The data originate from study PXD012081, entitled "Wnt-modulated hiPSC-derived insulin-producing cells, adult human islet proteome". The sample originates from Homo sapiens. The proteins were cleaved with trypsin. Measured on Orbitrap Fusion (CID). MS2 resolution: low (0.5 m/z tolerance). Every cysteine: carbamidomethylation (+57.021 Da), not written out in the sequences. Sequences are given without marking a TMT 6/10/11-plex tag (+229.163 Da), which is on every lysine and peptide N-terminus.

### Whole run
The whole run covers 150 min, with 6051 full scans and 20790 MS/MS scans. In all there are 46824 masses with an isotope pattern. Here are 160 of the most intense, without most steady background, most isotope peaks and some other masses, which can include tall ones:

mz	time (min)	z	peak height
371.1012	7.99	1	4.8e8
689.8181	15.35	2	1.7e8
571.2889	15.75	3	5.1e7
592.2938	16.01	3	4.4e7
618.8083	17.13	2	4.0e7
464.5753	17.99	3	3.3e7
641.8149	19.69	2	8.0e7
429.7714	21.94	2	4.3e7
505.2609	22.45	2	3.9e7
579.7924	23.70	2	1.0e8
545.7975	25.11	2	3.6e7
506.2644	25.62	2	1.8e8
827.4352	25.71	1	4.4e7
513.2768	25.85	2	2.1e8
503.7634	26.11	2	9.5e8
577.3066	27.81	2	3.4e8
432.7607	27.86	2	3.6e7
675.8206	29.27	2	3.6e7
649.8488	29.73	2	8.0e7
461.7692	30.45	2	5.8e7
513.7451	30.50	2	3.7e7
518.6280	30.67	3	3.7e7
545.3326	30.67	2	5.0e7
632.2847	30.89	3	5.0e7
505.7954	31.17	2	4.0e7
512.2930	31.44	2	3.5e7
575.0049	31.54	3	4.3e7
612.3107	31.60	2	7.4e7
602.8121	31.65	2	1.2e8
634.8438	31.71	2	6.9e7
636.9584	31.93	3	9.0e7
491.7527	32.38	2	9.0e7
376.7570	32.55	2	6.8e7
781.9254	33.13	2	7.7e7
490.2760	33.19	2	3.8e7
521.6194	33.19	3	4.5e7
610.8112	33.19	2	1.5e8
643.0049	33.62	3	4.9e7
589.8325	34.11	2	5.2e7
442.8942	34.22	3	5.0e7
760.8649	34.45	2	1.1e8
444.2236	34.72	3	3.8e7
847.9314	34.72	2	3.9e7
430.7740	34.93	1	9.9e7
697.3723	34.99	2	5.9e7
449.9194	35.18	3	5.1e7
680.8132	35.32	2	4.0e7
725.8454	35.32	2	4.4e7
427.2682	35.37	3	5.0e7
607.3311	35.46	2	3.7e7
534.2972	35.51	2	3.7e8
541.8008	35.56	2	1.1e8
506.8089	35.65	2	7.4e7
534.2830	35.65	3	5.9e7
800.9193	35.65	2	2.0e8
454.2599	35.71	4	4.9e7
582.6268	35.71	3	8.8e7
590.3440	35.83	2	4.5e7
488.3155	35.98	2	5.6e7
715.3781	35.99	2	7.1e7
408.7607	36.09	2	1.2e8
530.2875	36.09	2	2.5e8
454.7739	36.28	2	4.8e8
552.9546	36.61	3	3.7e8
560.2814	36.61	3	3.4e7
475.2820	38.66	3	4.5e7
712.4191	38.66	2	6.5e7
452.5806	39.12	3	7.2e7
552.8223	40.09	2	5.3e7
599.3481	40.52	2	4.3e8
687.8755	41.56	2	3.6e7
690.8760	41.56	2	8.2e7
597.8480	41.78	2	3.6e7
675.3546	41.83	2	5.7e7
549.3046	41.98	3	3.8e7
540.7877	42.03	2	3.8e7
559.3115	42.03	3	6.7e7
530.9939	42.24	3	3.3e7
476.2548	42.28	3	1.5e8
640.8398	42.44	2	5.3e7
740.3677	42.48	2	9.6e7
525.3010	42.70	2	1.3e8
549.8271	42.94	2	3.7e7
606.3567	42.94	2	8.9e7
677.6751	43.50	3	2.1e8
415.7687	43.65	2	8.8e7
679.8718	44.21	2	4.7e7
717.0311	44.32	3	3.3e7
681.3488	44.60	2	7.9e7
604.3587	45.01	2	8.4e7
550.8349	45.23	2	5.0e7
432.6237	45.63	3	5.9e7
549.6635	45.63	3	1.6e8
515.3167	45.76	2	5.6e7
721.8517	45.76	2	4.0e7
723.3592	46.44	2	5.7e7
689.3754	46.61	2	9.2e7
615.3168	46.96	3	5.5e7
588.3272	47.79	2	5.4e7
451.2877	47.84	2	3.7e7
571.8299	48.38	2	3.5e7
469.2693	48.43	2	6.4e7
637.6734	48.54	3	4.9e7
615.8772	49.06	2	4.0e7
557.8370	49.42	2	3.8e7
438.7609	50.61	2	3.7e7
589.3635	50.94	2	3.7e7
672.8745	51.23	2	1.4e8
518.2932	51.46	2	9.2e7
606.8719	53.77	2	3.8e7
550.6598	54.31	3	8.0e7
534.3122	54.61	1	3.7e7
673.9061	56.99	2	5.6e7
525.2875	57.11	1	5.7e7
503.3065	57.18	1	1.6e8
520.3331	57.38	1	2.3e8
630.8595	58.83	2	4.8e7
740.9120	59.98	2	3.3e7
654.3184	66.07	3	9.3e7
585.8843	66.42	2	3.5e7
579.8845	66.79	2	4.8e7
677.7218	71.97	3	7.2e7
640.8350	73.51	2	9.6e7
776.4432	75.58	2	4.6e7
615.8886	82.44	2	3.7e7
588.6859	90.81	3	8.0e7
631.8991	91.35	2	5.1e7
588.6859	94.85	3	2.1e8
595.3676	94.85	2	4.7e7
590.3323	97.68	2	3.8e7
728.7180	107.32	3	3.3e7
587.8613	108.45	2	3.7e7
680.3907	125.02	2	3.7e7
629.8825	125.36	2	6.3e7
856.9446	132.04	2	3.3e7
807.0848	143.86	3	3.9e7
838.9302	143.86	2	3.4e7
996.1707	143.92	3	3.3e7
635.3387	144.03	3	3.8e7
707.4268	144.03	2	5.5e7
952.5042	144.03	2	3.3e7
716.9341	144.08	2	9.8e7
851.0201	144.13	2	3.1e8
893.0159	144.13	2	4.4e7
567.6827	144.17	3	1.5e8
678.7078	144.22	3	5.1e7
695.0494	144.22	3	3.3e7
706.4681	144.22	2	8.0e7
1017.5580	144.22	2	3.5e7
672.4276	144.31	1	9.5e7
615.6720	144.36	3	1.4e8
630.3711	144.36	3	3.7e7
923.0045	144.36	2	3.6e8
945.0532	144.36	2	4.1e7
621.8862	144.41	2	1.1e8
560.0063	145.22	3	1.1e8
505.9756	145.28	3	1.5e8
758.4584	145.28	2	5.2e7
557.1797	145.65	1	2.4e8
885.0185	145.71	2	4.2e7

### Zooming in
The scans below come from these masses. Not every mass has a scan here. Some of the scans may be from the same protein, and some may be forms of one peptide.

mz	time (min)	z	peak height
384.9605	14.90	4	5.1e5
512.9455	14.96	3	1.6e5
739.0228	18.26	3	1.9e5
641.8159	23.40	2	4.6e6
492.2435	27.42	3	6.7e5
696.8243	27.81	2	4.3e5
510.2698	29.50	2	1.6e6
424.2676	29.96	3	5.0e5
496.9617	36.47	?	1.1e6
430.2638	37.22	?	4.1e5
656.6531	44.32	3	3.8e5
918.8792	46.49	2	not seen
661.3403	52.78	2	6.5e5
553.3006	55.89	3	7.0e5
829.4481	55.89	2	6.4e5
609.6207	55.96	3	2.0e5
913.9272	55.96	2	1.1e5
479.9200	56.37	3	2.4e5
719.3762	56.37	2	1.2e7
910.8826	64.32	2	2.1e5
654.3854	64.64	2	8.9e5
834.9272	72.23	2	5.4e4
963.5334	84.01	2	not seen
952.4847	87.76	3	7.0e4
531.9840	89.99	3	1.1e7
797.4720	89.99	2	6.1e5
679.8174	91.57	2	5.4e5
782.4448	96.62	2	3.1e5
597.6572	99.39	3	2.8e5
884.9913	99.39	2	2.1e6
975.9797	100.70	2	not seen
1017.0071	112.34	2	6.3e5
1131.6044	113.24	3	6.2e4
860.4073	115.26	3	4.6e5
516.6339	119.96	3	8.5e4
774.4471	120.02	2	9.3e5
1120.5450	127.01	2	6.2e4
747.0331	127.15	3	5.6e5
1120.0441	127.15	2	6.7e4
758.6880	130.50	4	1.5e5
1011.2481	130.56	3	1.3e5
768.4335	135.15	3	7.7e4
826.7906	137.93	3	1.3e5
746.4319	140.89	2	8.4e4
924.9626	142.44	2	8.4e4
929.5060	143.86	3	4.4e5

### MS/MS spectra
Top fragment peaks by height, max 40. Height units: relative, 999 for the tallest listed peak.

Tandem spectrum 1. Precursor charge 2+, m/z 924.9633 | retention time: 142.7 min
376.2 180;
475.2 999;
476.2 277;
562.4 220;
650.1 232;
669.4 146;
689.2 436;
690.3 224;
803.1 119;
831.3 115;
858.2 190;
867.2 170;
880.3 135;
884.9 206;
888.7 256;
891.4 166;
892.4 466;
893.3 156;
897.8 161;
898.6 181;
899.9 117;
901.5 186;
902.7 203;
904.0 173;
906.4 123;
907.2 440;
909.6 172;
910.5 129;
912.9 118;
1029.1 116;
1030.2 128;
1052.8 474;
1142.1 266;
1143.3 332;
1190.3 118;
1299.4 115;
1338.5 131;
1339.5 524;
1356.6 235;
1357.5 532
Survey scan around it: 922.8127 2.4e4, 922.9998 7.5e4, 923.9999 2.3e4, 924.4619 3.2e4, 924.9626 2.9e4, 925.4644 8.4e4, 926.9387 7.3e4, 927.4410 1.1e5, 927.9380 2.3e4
Assignments: no assignments
Peptide matches: unassigned

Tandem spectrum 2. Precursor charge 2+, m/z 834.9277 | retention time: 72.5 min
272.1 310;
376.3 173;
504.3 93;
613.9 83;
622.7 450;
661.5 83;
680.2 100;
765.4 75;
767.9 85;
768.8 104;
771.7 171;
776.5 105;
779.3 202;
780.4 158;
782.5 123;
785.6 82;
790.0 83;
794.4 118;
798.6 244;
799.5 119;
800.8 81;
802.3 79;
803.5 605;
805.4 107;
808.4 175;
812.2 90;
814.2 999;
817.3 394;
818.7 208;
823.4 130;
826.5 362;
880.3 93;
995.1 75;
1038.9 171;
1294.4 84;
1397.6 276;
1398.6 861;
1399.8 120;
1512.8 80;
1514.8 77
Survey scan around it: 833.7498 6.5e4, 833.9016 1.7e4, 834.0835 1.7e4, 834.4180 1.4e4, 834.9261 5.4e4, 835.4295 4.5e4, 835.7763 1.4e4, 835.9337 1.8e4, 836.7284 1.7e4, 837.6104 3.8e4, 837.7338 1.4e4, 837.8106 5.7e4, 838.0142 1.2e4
Assignments:
- y2, 272.1
- b4, 680.2
- b5, 779.3
- b11, 1397.6
Peptide matches:
1. TYSVVPMTSSDPR, probability 30%

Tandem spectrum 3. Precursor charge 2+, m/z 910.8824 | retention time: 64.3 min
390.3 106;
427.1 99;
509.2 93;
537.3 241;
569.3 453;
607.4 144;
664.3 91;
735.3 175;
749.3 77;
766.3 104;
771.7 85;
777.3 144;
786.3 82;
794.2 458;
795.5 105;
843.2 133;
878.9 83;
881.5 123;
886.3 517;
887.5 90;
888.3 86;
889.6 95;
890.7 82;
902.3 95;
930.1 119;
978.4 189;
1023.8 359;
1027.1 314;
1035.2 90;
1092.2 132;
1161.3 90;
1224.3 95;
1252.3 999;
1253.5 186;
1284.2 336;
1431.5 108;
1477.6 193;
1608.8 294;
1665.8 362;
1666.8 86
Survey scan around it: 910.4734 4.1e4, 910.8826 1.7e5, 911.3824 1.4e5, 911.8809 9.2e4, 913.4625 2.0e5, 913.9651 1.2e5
Assignments:
- y5, 569.3
- y7, 786.3
- y8, 843.2
- y9, 930.1
- y10, 1027.1
- y12, 1284.2
- y13, 1431.5
- b1, 390.3
- b2, 537.3
- b4, 794.2
- b6, 978.4
- b7, 1035.2
- b8, 1092.2
- b9, 1252.3
- b11, 1477.6
- b12, 1608.8
- b13, 1665.8
- a2, 509.2
- a4, 766.3
- b13+i, 1666.8
Peptide matches:
1. CFPCPSGGCPQMGH, probability 99%

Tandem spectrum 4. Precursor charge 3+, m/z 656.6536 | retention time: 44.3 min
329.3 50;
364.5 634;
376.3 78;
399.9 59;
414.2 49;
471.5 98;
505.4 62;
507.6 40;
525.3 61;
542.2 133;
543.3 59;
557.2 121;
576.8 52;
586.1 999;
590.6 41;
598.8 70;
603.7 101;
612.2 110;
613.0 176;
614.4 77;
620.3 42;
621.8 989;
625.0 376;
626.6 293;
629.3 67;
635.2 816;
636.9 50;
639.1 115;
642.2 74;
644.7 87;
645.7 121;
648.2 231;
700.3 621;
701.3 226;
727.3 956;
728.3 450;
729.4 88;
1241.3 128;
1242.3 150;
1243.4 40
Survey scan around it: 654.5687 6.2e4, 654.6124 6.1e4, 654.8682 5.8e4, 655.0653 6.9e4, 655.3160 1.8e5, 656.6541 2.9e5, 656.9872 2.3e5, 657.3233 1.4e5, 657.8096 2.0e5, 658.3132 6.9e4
Assignments:
- y3, 329.3
- y5, 557.2
- y6, 614.4
- y7, 727.3
- y7^2, 364.5
- y8^2, 399.9
- y13^2, 635.2
- b5, 700.3
- b10^2, 586.1
- b11^2, 621.8
- b10-H2O^2, 576.8
- b11-H2O^2, 612.2
- b5+i, 701.3
- y7+i, 728.3
Peptide matches:
1. GENGLP(ox)GENGAP(ox)GPMGPR, probability 30%
2. GENGLP(ox)GENGAPGPM(ox)GPR, probability 5%

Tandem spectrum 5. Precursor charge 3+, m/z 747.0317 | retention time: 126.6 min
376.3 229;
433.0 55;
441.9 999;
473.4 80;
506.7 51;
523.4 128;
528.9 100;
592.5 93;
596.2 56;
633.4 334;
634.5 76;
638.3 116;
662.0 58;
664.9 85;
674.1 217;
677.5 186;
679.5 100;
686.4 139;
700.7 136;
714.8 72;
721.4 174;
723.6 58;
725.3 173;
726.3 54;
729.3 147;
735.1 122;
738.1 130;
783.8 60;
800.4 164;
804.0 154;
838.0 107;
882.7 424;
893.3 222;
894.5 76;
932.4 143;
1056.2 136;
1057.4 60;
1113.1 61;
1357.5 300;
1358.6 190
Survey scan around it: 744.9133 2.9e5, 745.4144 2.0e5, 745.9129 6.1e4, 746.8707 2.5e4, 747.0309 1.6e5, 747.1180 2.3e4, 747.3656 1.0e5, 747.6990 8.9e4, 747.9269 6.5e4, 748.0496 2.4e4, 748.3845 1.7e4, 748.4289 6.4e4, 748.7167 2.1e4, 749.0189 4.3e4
Assignments:
- y1, 376.3
- y2, 523.4
- y3, 638.3
- y5, 882.7
- y5^2, 441.9
- y8^2, 592.5
- y9^2, 674.1
- y11^2, 804.0
- b5, 633.4
- b7, 893.3
- b8^2, 528.9
- b11, 1357.5
- b11^2, 679.5
- y9-H2O^2, 664.9
- b15^2 or y14-H2O^2, 932.4
- b5+i, 634.5
- b7+i, 894.5
- b11+i, 1358.6
Peptide matches:
1. AGGFAPYYGDEPM(ox)DFK, probability 99%

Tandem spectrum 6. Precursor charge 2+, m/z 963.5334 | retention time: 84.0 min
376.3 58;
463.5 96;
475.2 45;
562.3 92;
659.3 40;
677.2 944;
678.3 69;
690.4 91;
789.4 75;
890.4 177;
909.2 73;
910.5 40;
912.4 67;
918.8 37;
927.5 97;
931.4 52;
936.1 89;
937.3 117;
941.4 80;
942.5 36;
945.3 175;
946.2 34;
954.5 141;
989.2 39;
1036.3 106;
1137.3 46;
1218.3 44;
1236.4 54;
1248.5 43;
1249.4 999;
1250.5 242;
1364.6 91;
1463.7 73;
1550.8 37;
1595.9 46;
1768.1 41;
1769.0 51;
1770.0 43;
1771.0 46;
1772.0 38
Assignments:
- y1, 376.3
- y2, 463.5
- y4, 690.4
- y5, 789.4
- y6, 890.4
- y9, 1249.4
- y13, 1595.9
- b3, 475.2
- b5, 677.2
- b7, 937.3
- b8, 1036.3
- b9, 1137.3
- b10, 1236.4
- b12, 1463.7
- b13, 1550.8
- b5-H2O, 659.3
- b10-H2O, 1218.3
- a7, 909.2
- y3 or b4, 562.3
- y10 or b11, 1364.6
- parent-H2O^2, 954.5
- b5+i, 678.3
- y9+i, 1250.5
Peptide matches:
1. TGSSDPYVTVQVSK, probability 99%

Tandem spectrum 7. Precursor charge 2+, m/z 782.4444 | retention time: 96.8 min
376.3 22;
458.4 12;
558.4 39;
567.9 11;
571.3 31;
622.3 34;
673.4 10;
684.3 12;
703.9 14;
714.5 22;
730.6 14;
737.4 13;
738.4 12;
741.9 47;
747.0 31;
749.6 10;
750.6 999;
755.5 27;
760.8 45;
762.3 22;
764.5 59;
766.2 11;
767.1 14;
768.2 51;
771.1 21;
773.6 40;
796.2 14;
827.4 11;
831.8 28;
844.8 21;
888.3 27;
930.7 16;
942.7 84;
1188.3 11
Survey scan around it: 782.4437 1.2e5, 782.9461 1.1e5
Assignments:
- y1, 376.3
- y3, 622.3
- b4, 714.5
- b6, 942.7
- parent-H2O^2, 773.6
Peptide matches:
1. LQNELDM(ox)VK, probability 90%

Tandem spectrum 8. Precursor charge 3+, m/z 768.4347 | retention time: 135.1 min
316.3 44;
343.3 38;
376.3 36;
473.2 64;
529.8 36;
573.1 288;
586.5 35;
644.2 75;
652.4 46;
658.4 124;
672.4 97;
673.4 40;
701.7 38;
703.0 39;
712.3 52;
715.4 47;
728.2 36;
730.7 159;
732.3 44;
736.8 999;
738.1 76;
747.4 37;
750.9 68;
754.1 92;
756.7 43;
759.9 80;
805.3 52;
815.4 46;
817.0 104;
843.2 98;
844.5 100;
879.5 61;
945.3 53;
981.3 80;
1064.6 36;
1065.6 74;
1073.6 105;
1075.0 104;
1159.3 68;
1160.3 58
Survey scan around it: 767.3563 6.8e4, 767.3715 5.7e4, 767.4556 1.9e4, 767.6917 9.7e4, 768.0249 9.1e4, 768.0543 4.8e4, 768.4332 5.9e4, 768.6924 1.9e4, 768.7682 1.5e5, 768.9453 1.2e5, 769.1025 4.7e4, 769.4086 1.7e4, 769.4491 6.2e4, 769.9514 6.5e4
Assignments:
- y5, 843.2
- y8^2, 573.1
- y16^2, 981.3
- b4, 672.4
- b6, 844.5
- b7, 945.3
- b9, 1159.3
- y4-H2O, 728.2
- a4, 644.2
- b12^2 or y11^2, 730.7
- b4+i, 673.4
- b9+i, 1160.3
Peptide matches:
1. LTLDGDTVDSITPDKVR, probability 99%

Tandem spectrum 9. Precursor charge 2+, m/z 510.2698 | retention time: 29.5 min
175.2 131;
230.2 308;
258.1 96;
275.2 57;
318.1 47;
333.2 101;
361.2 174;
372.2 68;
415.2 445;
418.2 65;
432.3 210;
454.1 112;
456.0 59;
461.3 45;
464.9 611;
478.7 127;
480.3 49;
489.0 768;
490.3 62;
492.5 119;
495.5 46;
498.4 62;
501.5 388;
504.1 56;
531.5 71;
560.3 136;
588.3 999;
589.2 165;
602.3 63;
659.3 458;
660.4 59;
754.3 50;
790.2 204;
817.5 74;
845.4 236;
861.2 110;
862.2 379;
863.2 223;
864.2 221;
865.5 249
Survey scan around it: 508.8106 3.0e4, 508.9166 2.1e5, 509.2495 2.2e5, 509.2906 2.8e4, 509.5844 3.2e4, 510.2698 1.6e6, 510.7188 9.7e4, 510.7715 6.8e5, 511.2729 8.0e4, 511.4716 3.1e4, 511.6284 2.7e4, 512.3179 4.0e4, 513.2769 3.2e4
Assignments:
- y1, 175.2
- y3, 432.3
- y5, 602.3
- y6, 659.3
- b1, 361.2
- b2, 418.2
- b3, 489.0
- b4, 588.3
- b6, 845.4
- y2-NH3, 318.1
- a1, 333.2
- a3, 461.3
- a4, 560.3
- a6, 817.5
- parent-H2O^2, 501.5
- b4+i, 589.2
- y6+i, 660.4
Peptide matches:
1. MGAVPCR, probability 99%

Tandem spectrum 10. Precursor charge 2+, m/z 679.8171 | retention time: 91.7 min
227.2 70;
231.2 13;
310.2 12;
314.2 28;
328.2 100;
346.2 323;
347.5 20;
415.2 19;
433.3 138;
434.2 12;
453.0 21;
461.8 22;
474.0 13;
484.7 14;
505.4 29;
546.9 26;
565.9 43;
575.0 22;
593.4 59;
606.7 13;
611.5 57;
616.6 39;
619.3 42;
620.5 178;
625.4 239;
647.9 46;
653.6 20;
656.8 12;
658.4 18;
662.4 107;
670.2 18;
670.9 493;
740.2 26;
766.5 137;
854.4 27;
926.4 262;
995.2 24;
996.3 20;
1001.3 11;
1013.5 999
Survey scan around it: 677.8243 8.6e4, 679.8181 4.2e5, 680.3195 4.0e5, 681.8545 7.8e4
Assignments:
- y3, 346.2
- y4, 433.3
- y5, 593.4
- y6, 740.2
- y7, 854.4
- b2, 505.4
- b3, 619.3
- b4, 766.5
- b5, 926.4
- b6, 1013.5
- y3-H2O, 328.2
- y4-H2O, 415.2
- parent-H2O^2, 670.9
- y4+i, 434.2
Peptide matches:
1. QFNFCSPET, probability 99%

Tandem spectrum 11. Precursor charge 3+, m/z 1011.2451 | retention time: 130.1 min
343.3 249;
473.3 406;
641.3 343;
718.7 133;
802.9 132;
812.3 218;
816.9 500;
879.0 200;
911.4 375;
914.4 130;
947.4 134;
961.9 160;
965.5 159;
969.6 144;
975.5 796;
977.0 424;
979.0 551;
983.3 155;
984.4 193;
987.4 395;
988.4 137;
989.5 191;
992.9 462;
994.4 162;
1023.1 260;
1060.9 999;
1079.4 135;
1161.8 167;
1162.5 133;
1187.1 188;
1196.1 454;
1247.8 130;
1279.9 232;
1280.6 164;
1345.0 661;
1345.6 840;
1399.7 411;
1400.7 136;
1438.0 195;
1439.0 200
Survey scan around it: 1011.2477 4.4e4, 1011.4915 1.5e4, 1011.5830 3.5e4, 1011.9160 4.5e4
Assignments:
- y2, 473.3
- y4, 641.3
- y8, 987.4
- y12, 1399.7
- y13^2, 879.0
- y15^2, 977.0
- y17^2, 1060.9
- y22^2, 1345.6
- b1, 343.3
- b5, 812.3
- b6, 911.4
- b11^2, 816.9
- b14^2, 965.5
- b15^2, 1023.1
- b19^2, 1196.1
- b21^2, 1280.6
- b19-H2O^2, 1187.1
- y8+i, 988.4
- y12+i, 1400.7
Peptide matches:
1. IPENEVPAPVKPVTDSTSAPAPK, probability 90%

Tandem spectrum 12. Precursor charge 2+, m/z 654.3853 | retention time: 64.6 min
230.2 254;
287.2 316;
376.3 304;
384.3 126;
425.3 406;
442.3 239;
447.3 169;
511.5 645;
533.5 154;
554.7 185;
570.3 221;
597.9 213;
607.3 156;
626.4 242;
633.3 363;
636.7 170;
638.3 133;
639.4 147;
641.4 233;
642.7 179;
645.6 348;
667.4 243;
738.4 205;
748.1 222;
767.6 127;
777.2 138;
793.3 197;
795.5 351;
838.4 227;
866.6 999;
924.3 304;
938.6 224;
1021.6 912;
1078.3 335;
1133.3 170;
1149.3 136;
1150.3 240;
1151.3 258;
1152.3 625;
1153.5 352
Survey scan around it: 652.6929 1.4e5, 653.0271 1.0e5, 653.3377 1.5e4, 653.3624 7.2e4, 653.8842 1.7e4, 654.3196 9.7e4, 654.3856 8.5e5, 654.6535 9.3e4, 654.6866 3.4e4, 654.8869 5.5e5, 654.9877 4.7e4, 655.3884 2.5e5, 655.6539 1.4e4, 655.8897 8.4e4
Assignments:
- y4, 442.3
- y6, 570.3
- y7, 641.4
- y11, 1021.6
- y11^2, 511.5
- b1, 287.2
- b2, 384.3
- b5, 667.4
- b6, 738.4
- b7, 795.5
- b8, 866.6
- y4-NH3, 425.3
- a5, 639.4
- parent-H2O^2, 645.6
Peptide matches:
1. GPP(ox)GLAGAPGLR, probability 70%

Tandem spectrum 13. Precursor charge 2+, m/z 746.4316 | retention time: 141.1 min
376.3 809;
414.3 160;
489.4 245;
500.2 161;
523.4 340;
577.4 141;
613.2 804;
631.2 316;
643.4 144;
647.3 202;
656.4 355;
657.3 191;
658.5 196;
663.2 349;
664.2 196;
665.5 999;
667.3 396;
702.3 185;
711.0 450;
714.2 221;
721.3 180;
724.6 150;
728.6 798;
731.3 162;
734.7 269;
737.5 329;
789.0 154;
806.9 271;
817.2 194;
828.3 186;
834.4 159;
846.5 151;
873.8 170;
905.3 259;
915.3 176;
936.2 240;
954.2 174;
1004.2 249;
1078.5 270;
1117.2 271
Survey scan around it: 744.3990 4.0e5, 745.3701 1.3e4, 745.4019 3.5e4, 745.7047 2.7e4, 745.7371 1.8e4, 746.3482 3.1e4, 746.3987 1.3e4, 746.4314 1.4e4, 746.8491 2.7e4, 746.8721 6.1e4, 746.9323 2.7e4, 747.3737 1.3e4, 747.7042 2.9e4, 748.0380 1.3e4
Assignments:
- y6, 658.5
- y8, 828.3
- y9, 915.3
- y10, 1078.5
- b2, 414.3
- b3, 577.4
- b5, 721.3
- b6, 834.4
- b7, 905.3
- parent-H2O^2, 737.5
Peptide matches:
1. ALYSGIAPAMLR, probability 90%

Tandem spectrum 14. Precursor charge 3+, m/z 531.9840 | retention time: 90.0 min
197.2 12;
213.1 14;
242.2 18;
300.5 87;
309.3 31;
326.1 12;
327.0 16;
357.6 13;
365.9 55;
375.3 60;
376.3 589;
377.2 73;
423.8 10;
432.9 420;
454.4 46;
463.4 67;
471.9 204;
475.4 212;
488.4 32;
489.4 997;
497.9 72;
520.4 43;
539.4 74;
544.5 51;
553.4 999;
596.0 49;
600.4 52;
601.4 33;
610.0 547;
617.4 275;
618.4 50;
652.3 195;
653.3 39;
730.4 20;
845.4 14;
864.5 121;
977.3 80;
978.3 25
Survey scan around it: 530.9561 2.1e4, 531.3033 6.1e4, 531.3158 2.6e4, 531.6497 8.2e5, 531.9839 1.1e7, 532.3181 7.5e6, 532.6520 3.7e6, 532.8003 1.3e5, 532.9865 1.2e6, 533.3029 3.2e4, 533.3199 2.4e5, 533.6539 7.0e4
Assignments:
- y1, 376.3
- y3, 617.4
- y3^2, 309.3
- y4, 730.4
- y4^2, 365.9
- y6^2, 471.9
- b3, 539.4
- b4, 652.3
- b5^2, 375.3
- b6, 864.5
- b6^2, 432.9
- b7, 977.3
- b8^2, 553.4
- b9^2, 610.0
- y3-NH3, 600.4
- b8-H2O^2, 544.5
- y2 or b7^2, 489.4
- y1+i, 377.2
- y3+i, 618.4
- b4+i, 653.3
- b7+i, 978.3
Peptide matches:
1. HGDLPDIQIK, probability 99%

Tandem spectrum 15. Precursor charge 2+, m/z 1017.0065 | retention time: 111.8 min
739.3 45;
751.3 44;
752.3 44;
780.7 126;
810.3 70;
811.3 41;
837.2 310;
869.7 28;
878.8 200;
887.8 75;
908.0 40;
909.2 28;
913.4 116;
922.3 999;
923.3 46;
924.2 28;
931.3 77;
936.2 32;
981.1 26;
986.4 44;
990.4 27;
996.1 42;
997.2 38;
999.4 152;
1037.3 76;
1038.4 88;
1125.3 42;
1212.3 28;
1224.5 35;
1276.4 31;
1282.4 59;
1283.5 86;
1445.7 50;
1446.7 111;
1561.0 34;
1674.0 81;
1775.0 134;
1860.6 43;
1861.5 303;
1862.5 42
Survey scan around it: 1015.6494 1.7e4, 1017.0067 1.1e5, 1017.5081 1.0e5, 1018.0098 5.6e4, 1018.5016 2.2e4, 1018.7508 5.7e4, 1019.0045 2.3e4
Assignments:
- y8, 751.3
- b5, 739.3
- b6, 810.3
- b9, 1037.3
- b12, 1282.4
- b13, 1445.7
- y15-H2O, 1276.4
- b6+i, 811.3
Peptide matches:
1. TTSGYAGGLSSAYGGLTSPG, probability 90%

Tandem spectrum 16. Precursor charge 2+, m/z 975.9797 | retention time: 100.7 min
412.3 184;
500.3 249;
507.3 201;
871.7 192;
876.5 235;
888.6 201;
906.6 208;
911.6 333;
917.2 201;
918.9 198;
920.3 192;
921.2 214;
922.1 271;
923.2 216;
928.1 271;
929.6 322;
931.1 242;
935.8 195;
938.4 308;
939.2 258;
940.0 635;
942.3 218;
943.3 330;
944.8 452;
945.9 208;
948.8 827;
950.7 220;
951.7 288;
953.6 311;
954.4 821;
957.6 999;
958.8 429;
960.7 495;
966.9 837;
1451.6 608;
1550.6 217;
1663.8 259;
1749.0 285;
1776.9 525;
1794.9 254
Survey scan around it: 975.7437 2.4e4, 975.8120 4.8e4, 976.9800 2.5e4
Assignments: no assignments
Peptide matches: no peptide assigned

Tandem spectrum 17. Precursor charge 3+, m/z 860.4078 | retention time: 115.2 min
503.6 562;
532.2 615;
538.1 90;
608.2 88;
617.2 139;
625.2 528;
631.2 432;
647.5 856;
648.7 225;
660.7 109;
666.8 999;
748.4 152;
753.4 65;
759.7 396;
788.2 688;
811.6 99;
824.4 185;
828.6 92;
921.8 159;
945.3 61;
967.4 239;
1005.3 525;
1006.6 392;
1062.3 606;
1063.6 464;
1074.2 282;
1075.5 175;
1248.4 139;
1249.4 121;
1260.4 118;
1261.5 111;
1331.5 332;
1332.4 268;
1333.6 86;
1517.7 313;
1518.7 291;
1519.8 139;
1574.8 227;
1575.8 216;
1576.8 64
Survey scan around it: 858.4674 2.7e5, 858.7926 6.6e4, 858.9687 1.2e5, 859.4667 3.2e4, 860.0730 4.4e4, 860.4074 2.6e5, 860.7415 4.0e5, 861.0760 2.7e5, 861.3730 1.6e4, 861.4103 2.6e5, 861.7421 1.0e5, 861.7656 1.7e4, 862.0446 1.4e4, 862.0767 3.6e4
Assignments:
- y4, 647.5
- y5, 748.4
- y7, 1005.3
- y8, 1062.3
- y9, 1248.4
- y10^2, 660.7
- y11^2, 753.4
- b8, 945.3
- b9, 1074.2
- b10, 1260.4
- b10^2, 631.2
- b11, 1331.5
- b11^2, 666.8
- b12, 1517.7
- b12^2, 759.7
- b13, 1574.8
- b13^2, 788.2
- b16^2, 967.4
- b17-H2O^2, 1006.6
- y8^2 or y3-H2O, 532.2
- y4+i, 648.7
- y9+i, 1249.4
- b10+i, 1261.5
- b11+i, 1332.4
- b12+i, 1518.7
- b13+i, 1575.8
Peptide matches:
1. GGPGSECAEWAWGPCTPSSK, probability 90%

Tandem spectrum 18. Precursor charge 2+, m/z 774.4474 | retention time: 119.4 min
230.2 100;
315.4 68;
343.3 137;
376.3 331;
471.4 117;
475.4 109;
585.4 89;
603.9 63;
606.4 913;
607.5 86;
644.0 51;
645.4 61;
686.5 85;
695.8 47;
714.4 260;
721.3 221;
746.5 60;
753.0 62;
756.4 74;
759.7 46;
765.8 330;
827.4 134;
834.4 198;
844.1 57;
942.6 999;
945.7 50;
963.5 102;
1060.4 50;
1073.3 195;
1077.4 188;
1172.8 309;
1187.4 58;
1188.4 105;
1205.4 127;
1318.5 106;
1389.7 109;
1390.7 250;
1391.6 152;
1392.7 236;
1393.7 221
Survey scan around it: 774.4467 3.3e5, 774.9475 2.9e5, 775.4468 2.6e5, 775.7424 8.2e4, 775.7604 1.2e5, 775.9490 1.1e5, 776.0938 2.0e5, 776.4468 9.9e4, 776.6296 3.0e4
Relative to scan 7, this peptide measures about 15.99 Da lighter. Shared peaks include that scan's b4, b6 and y1. Moved by the same mass: scan 7's y3 to 606.4.
Assignments:
- y1, 376.3
- y2, 475.4
- y3, 606.4
- y4, 721.3
- y5, 834.4
- y6, 963.5
- y7, 1077.4
- y8, 1205.4
- b1, 343.3
- b2, 471.4
- b3, 585.4
- b4, 714.4
- b5, 827.4
- b6, 942.6
- b7, 1073.3
- b8, 1172.8
- y6-H2O, 945.7
- y7-NH3, 1060.4
- a1, 315.4
- a4, 686.5
- parent-H2O^2, 765.8
- y3+i, 607.5
Peptide matches:
1. LQNELDMVK, probability 99%

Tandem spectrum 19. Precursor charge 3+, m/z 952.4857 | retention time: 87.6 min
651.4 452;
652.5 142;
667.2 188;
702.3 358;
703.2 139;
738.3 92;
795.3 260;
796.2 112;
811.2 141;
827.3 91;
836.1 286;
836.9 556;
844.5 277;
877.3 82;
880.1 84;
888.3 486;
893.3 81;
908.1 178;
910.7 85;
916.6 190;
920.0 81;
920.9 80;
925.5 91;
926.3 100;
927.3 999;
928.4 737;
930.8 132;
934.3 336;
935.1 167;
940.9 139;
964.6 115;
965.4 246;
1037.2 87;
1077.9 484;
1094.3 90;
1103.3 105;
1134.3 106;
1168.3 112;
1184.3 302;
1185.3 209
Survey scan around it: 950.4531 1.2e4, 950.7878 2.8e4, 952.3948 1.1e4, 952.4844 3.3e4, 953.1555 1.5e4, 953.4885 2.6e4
Assignments: no assignments
Peptide matches: no confident match

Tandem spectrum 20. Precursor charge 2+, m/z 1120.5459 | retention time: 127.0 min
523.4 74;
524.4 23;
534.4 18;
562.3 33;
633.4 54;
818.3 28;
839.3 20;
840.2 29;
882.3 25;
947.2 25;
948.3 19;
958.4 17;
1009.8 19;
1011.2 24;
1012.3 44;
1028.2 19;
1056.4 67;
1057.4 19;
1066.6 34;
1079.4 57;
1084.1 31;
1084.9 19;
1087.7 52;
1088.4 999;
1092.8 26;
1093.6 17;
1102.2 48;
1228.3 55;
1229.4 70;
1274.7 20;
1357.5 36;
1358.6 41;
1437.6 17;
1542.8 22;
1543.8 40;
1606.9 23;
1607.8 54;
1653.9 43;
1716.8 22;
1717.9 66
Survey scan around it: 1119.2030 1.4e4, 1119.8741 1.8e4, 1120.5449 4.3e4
Assignments:
- y2, 523.4
- y5, 882.3
- y6, 1011.2
- y12^2, 839.3
- b4, 562.3
- b5, 633.4
- b8, 1056.4
- b10, 1228.3
- b11, 1357.5
- b14, 1716.8
- y2+i, 524.4
- b8+i, 1057.4
Peptide matches:
1. AGGFAPYYGDEPM(ox)DFK via the M+1 peak, probability 65%
2. AGGFAPYYGDEP(ox)MDFK via the M+1 peak, probability 15%

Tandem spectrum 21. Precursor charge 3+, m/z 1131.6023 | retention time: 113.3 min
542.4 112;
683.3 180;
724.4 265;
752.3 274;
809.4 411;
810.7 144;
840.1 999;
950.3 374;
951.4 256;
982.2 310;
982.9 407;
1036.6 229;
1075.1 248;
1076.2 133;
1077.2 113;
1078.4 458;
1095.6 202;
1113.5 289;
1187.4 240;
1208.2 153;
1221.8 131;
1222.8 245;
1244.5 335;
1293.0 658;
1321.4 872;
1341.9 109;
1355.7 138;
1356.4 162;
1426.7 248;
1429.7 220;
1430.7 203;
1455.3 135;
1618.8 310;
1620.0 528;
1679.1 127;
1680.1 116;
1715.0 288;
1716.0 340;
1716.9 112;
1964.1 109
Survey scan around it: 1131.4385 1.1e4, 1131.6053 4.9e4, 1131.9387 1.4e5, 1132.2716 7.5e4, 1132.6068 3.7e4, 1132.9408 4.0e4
Assignments:
- y7, 683.3
- y10, 950.3
- y12, 1078.4
- y15, 1321.4
- y16^2, 840.1
- y19, 1964.1
- y19^2, 982.9
- y21^2, 1075.1
- y24^2, 1187.4
- y26^2, 1293.0
- y29^2, 1426.7
- y30^2, 1455.3
- b4, 542.4
- b6, 752.3
- b7, 809.4
- b12, 1244.5
- b14, 1429.7
- b18^2, 1036.6
- b23^2, 1221.8
- b26^2, 1355.7
- a6, 724.4
- y10+i, 951.4
- b14+i, 1430.7
Peptide matches:
1. GPTGPIGPP(ox)GPAGQP(ox)GDKGEGGAPGLP(ox)GIAGPR, probability 35%

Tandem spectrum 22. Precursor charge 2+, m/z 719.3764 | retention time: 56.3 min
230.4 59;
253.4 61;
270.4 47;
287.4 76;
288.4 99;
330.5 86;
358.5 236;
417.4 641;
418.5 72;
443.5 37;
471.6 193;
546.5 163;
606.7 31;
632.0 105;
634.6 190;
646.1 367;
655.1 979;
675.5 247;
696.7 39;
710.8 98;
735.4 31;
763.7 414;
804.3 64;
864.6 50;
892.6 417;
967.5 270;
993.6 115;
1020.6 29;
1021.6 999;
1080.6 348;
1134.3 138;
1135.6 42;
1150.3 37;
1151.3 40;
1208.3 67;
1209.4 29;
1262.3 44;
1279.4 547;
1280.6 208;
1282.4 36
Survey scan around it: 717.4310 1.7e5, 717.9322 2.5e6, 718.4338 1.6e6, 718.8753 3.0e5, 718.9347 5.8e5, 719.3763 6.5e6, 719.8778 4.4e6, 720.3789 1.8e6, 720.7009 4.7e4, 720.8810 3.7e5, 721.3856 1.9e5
Assignments:
- y3, 417.4
- y4, 546.5
- y5, 675.5
- y7, 967.5
- y8, 1080.6
- b1, 358.5
- b2, 471.6
- b3, 634.6
- b4, 763.7
- b5, 892.6
- b6, 1021.6
- b8^2, 646.1
- y2-NH3, 287.4
- a1, 330.5
- a2, 443.5
- a3, 606.7
- a4, 735.4
- a5, 864.6
- a6, 993.6
- parent-H2O^2, 710.8
- y3+i, 418.5
Peptide matches:
1. QLYEEEIRE, probability 99%

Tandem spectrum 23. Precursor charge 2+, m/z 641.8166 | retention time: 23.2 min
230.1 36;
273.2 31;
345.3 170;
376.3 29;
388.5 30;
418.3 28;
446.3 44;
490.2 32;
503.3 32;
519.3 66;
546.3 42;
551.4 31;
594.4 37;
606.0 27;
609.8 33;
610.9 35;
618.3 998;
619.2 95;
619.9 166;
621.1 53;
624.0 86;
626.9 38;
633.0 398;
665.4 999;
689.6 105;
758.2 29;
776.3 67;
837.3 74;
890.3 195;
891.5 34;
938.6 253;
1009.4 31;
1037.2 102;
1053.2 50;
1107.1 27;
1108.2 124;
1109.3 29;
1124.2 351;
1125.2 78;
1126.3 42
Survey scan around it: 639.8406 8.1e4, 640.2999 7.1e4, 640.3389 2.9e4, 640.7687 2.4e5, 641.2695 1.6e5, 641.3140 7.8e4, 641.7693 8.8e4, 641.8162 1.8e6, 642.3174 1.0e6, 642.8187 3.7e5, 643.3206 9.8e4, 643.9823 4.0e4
Assignments:
- y5, 594.4
- y6, 665.4
- y8, 837.3
- y9, 938.6
- b1, 345.3
- b2, 446.3
- b3, 503.3
- b4, 618.3
- b5, 689.6
- b6, 776.3
- b7, 890.3
- y3-NH3, 376.3
- y4-NH3, 490.2
- a2, 418.3
- parent-H2O^2, 633.0
- b4+i, 619.2
Peptide matches:
1. DTGDASNFAR, probability 99%

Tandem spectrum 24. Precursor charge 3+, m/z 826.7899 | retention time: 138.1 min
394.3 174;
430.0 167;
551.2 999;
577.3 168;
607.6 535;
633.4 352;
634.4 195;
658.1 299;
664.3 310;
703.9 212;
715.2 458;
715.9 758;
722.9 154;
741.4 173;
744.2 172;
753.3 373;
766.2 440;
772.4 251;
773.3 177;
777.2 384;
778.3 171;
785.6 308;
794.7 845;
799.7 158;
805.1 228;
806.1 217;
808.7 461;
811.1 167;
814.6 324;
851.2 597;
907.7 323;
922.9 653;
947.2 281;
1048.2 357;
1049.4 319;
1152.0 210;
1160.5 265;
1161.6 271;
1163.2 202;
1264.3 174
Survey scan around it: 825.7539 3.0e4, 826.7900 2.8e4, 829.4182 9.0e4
Assignments: no assignments
Peptide matches: not identified

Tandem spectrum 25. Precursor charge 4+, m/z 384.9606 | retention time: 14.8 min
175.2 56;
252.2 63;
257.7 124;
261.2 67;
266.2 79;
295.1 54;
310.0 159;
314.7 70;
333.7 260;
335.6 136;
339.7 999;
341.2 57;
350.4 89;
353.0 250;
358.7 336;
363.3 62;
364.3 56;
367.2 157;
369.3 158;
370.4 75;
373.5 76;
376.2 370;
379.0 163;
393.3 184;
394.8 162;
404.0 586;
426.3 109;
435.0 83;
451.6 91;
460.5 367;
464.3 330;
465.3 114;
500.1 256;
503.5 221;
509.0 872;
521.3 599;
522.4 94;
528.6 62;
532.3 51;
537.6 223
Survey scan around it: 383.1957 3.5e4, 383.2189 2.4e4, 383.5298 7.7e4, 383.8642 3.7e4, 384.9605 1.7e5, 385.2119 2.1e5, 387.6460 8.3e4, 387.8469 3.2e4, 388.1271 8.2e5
Assignments:
- y1, 175.2
- y4, 532.3
- y5^2, 335.6
- y6^2, 404.0
- y7^2, 460.5
- y8^2, 509.0
- y8^3, 339.7
- y9^2, 537.6
- y9^3, 358.7
- b1, 393.3
- b2, 464.3
- b3, 521.3
- b6^2, 435.0
- b7^2, 503.5
- b2+i, 465.3
- b3+i, 522.4
Peptide matches:
1. YAGPLHHQTQR, probability 99%

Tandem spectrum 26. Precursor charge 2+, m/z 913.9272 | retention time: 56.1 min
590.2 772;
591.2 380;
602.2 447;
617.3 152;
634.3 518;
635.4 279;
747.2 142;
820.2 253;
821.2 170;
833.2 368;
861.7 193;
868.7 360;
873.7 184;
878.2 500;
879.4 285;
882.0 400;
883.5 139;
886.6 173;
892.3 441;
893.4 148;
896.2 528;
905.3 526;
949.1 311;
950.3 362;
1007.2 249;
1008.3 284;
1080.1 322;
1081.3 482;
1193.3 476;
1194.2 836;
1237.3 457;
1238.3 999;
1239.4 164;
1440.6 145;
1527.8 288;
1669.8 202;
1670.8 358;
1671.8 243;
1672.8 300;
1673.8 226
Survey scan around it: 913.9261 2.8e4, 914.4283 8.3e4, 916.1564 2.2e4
Assignments:
- y5, 634.3
- y6, 747.2
- y7, 878.2
- y8, 1007.2
- y10, 1237.3
- b4, 590.2
- b6, 820.2
- b7, 949.1
- b8, 1080.1
- b9, 1193.3
- b4+i, 591.2
- y5+i, 635.4
- b6+i, 821.2
- y7+i, 879.4
Peptide matches:
1. ASSDTEEMLPCTTR, probability 90%

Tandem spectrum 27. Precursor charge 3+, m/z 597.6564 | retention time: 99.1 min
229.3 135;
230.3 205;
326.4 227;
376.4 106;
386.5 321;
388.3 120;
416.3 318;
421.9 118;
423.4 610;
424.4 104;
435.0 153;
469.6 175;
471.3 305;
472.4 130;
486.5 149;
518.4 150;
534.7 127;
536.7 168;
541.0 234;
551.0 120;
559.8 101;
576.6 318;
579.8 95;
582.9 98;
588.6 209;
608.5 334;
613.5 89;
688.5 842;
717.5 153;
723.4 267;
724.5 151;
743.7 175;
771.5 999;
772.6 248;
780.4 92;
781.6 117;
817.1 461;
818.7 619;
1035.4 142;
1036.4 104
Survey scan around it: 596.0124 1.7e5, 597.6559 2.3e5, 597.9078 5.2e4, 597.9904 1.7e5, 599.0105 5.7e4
Assignments:
- y1, 376.4
- y3, 576.6
- y7^2, 534.7
- y10^2, 688.5
- b2, 416.3
- b5, 723.4
- b8^2, 551.0
- b9^2, 608.5
- a2, 388.3
- y6^2 or b7^2, 486.5
- b5+i, 724.5
Peptide matches:
1. GEPPLPEEDLSK with a sodium ion in place of a proton (+21.982 Da); the site is not settled, probability 40%

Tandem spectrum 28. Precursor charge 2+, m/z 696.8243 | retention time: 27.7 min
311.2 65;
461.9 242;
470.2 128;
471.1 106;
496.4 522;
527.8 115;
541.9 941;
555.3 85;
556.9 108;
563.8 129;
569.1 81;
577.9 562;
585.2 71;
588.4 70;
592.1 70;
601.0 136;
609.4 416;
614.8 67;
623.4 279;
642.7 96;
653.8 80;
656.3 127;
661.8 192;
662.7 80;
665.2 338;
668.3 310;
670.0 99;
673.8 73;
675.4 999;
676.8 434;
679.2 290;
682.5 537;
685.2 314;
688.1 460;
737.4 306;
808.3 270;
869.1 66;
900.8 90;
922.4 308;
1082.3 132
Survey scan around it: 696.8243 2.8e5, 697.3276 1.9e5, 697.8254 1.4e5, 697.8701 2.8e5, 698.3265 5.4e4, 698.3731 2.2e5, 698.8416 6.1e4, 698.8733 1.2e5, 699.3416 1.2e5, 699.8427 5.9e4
Assignments:
- y2, 311.2
- y4, 585.2
- y5, 656.3
- b2, 496.4
- b3, 609.4
- b4, 737.4
- b5, 808.3
- b6, 922.4
- b6^2, 461.9
- b7, 1082.3
- b7^2, 541.9
- b8^2, 623.4
- parent-H2O^2, 688.1
Peptide matches:
1. HELQANCYE, probability 99%

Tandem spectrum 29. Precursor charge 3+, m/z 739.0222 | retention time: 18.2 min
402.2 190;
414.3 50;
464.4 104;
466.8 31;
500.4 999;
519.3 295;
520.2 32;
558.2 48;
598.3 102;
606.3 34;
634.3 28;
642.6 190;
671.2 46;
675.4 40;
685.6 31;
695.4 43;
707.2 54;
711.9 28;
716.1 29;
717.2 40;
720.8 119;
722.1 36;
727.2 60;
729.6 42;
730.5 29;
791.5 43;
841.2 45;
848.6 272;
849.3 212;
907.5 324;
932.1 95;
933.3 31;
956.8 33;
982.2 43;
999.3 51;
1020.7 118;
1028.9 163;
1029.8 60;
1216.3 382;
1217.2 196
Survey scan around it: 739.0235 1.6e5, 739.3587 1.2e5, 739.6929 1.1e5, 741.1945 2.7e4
Assignments:
- y4, 519.3
- y5, 634.3
- y8, 932.1
- y11, 1216.3
- y17^2, 907.5
- b2, 402.2
- b4, 558.2
- b5, 671.2
- b8, 999.3
- b8^2, 500.4
- b11^2, 642.6
- b13^2, 727.2
- b14^2, 791.5
- b18^2, 1020.7
- b15^2 or y16-H2O^2, 848.6
- y4+i, 520.2
- y8+i, 933.3
- y11+i, 1217.2
Peptide matches:
1. GDVGIRGDP(ox)GNP(ox)GQDSQER, probability 70%

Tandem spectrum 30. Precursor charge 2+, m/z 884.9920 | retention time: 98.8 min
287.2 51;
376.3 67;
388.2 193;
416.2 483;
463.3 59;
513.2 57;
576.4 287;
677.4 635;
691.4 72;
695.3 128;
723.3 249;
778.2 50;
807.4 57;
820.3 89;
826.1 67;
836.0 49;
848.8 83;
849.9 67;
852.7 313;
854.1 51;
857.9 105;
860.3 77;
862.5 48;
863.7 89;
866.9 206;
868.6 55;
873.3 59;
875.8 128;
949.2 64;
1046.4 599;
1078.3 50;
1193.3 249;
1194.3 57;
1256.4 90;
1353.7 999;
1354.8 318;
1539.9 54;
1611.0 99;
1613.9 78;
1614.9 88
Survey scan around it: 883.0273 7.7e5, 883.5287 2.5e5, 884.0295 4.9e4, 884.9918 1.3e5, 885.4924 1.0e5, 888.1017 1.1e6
Assignments:
- y1, 376.3
- y2, 463.3
- y3, 576.4
- y4, 691.4
- y7, 1046.4
- y9, 1256.4
- y10, 1353.7
- y10^2, 677.4
- b1, 287.2
- b2, 416.2
- b3, 513.2
- b5, 723.3
- b8, 1078.3
- b9, 1193.3
- a2, 388.2
- a5, 695.3
- y5 or b6, 820.3
- parent-H2O^2, 875.8
- b9+i, 1194.3
- y10+i, 1354.8
Peptide matches:
1. GEPPLPEEDLSK, probability 99%

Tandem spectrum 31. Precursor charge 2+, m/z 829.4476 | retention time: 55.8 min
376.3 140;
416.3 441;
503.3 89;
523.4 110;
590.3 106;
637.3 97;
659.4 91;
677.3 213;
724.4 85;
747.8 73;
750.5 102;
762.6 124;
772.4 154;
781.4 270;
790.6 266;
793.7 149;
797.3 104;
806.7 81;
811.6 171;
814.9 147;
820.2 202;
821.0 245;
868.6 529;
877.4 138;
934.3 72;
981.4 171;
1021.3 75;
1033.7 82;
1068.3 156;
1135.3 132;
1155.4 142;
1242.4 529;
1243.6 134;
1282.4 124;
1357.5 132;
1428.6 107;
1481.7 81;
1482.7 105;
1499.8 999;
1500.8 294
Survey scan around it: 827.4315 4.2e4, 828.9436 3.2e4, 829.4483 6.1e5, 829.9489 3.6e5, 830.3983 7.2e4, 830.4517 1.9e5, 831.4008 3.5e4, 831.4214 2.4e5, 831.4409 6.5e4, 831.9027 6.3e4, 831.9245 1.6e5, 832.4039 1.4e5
Assignments:
- y1, 376.3
- y2, 523.4
- y3, 637.3
- y4, 724.4
- y5, 781.4
- y6, 868.6
- y7, 981.4
- y8, 1068.3
- y9, 1155.4
- y10, 1242.4
- y11, 1357.5
- b2, 416.3
- b3, 503.3
- b4, 590.3
- b5, 677.3
- b7, 877.4
- b8, 934.3
- b9, 1021.3
- b10, 1135.3
- b11, 1282.4
- b5-H2O, 659.4
- b6-H2O, 772.4
- parent-H2O^2, 820.2
- y10+i, 1243.6
Peptide matches:
1. ADSSSISGSNFK, probability 99%

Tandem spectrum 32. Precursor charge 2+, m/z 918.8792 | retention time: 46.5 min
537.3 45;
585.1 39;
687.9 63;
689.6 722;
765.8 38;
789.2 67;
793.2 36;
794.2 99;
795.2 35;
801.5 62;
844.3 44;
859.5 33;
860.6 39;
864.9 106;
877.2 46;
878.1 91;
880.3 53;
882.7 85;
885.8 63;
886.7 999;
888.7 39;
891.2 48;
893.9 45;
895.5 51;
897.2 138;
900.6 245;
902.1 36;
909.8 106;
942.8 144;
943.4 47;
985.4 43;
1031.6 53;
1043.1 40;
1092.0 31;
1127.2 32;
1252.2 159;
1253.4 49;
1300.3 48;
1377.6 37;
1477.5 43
Against scan 3, this peptide measures about 15.99 Da heavier. Recurring here: that scan's b2, b4, b9 and b11. Moved by the same mass: scan 3's y5 to 585.1, y10 to 1043.1, y12 to 1300.3.
Assignments:
- y5, 585.1
- y10, 1043.1
- y12, 1300.3
- b2, 537.3
- b4, 794.2
- b5, 891.2
- b9, 1252.2
- b11, 1477.5
- parent-H2O^2, 909.8
- b4+i, 795.2
- b9+i, 1253.4
Peptide matches:
1. CFPCPSGGCPQM(ox)GH, probability 65%
2. CFPCPSGGCP(ox)QMGH, probability 5%

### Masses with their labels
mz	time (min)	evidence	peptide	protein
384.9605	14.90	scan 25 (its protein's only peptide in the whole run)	YAGPLHHQTQR	ELAVL3 (rests on one peptide)
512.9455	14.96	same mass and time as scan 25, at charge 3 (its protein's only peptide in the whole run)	YAGPLHHQTQR	ELAVL3 (rests on one peptide)
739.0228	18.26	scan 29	GDVGIRGDP(ox)GNP(ox)GQDSQER (uncertain)	COL6A3, if the peptide is right
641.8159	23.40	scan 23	DTGDASNFAR	PNLIP
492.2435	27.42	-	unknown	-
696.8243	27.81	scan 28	HELQANCYE	CFL1
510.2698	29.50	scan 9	MGAVPCR	CMIP
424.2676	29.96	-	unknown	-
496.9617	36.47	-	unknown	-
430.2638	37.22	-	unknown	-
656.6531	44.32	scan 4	GENGLP(ox)GENGAP(ox)GPMGPR (only a guess)	COL3A1, if the peptide is right
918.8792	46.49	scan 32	CFPCPSGGCPQM(ox)GH (uncertain)	PNLIP, if the peptide is right
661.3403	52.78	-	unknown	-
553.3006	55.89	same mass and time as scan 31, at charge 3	ADSSSISGSNFK	PNLIP
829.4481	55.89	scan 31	ADSSSISGSNFK	PNLIP
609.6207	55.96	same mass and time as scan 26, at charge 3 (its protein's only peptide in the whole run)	ASSDTEEMLPCTTR	RTTN (rests on one peptide)
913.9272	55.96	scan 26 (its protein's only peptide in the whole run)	ASSDTEEMLPCTTR	RTTN (rests on one peptide)
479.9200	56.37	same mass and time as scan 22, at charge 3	QLYEEEIRE	KRT8 (or a close relative)
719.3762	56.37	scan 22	QLYEEEIRE	KRT8 (or a close relative)
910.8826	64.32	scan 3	CFPCPSGGCPQMGH	PNLIP
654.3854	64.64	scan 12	GPP(ox)GLAGAPGLR (uncertain)	COL3A1, if the peptide is right
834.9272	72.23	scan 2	TYSVVPMTSSDPR (only a guess)	a variant or close relative of PRKDC, if the peptide is right
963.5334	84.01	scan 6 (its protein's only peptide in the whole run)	TGSSDPYVTVQVSK	UNC13B (rests on one peptide)
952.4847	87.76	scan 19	unknown	-
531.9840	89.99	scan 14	HGDLPDIQIK	PRKDC
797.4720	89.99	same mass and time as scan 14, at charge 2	HGDLPDIQIK	PRKDC
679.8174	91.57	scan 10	QFNFCSPET	PNLIP
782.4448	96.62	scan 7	LQNELDM(ox)VK	LIG3
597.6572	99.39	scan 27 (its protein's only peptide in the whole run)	GEPPLPEEDLSK with a sodium ion in place of a proton (+21.982 Da) (unlocalised) (only a guess)	EIF3H, if the peptide is right (rests on one peptide)
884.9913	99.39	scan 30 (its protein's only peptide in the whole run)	GEPPLPEEDLSK	EIF3H (rests on one peptide)
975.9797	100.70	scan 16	unknown	-
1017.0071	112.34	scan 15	TTSGYAGGLSSAYGGLTSPG	KRT8 (or a close relative)
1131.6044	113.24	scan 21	GPTGPIGPP(ox)GPAGQP(ox)GDKGEGGAPGLP(ox)GIAGPR (only a guess)	COL3A1, if the peptide is right
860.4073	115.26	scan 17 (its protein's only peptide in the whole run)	GGPGSECAEWAWGPCTPSSK	MDK (rests on one peptide)
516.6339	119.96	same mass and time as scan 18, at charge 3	LQNELDMVK	LIG3
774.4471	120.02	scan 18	LQNELDMVK	LIG3
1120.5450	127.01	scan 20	AGGFAPYYGDEPM(ox)DFK via the M+1 peak (uncertain)	COL3A1, if the peptide is right
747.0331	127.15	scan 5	AGGFAPYYGDEPM(ox)DFK	COL3A1
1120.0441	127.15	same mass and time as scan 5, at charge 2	AGGFAPYYGDEPM(ox)DFK	COL3A1
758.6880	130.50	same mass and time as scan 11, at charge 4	IPENEVPAPVKPVTDSTSAPAPK	ITSN1
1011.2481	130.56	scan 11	IPENEVPAPVKPVTDSTSAPAPK	ITSN1
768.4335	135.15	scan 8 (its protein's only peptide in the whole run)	LTLDGDTVDSITPDKVR	DDHD1 (rests on one peptide)
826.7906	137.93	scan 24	unknown	-
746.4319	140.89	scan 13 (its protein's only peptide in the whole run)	ALYSGIAPAMLR	SLC25A30 (rests on one peptide)
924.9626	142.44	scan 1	unknown	-
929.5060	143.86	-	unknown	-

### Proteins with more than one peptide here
- Scans 3, 10, 23 and 31: 4 peptides of Pancreatic triacylglycerol lipase (PNLIP, P16233). These scans cover residues 71-82, 313-326, 345-354 and 445-453 of its 465 residues. Scan 32 may belong here too.
- Scans 15 and 22: 2 peptides of Keratin, type II cytoskeletal 8 (KRT8, P05787). These scans cover residues 226-234 and 415-434 of its 483 residues.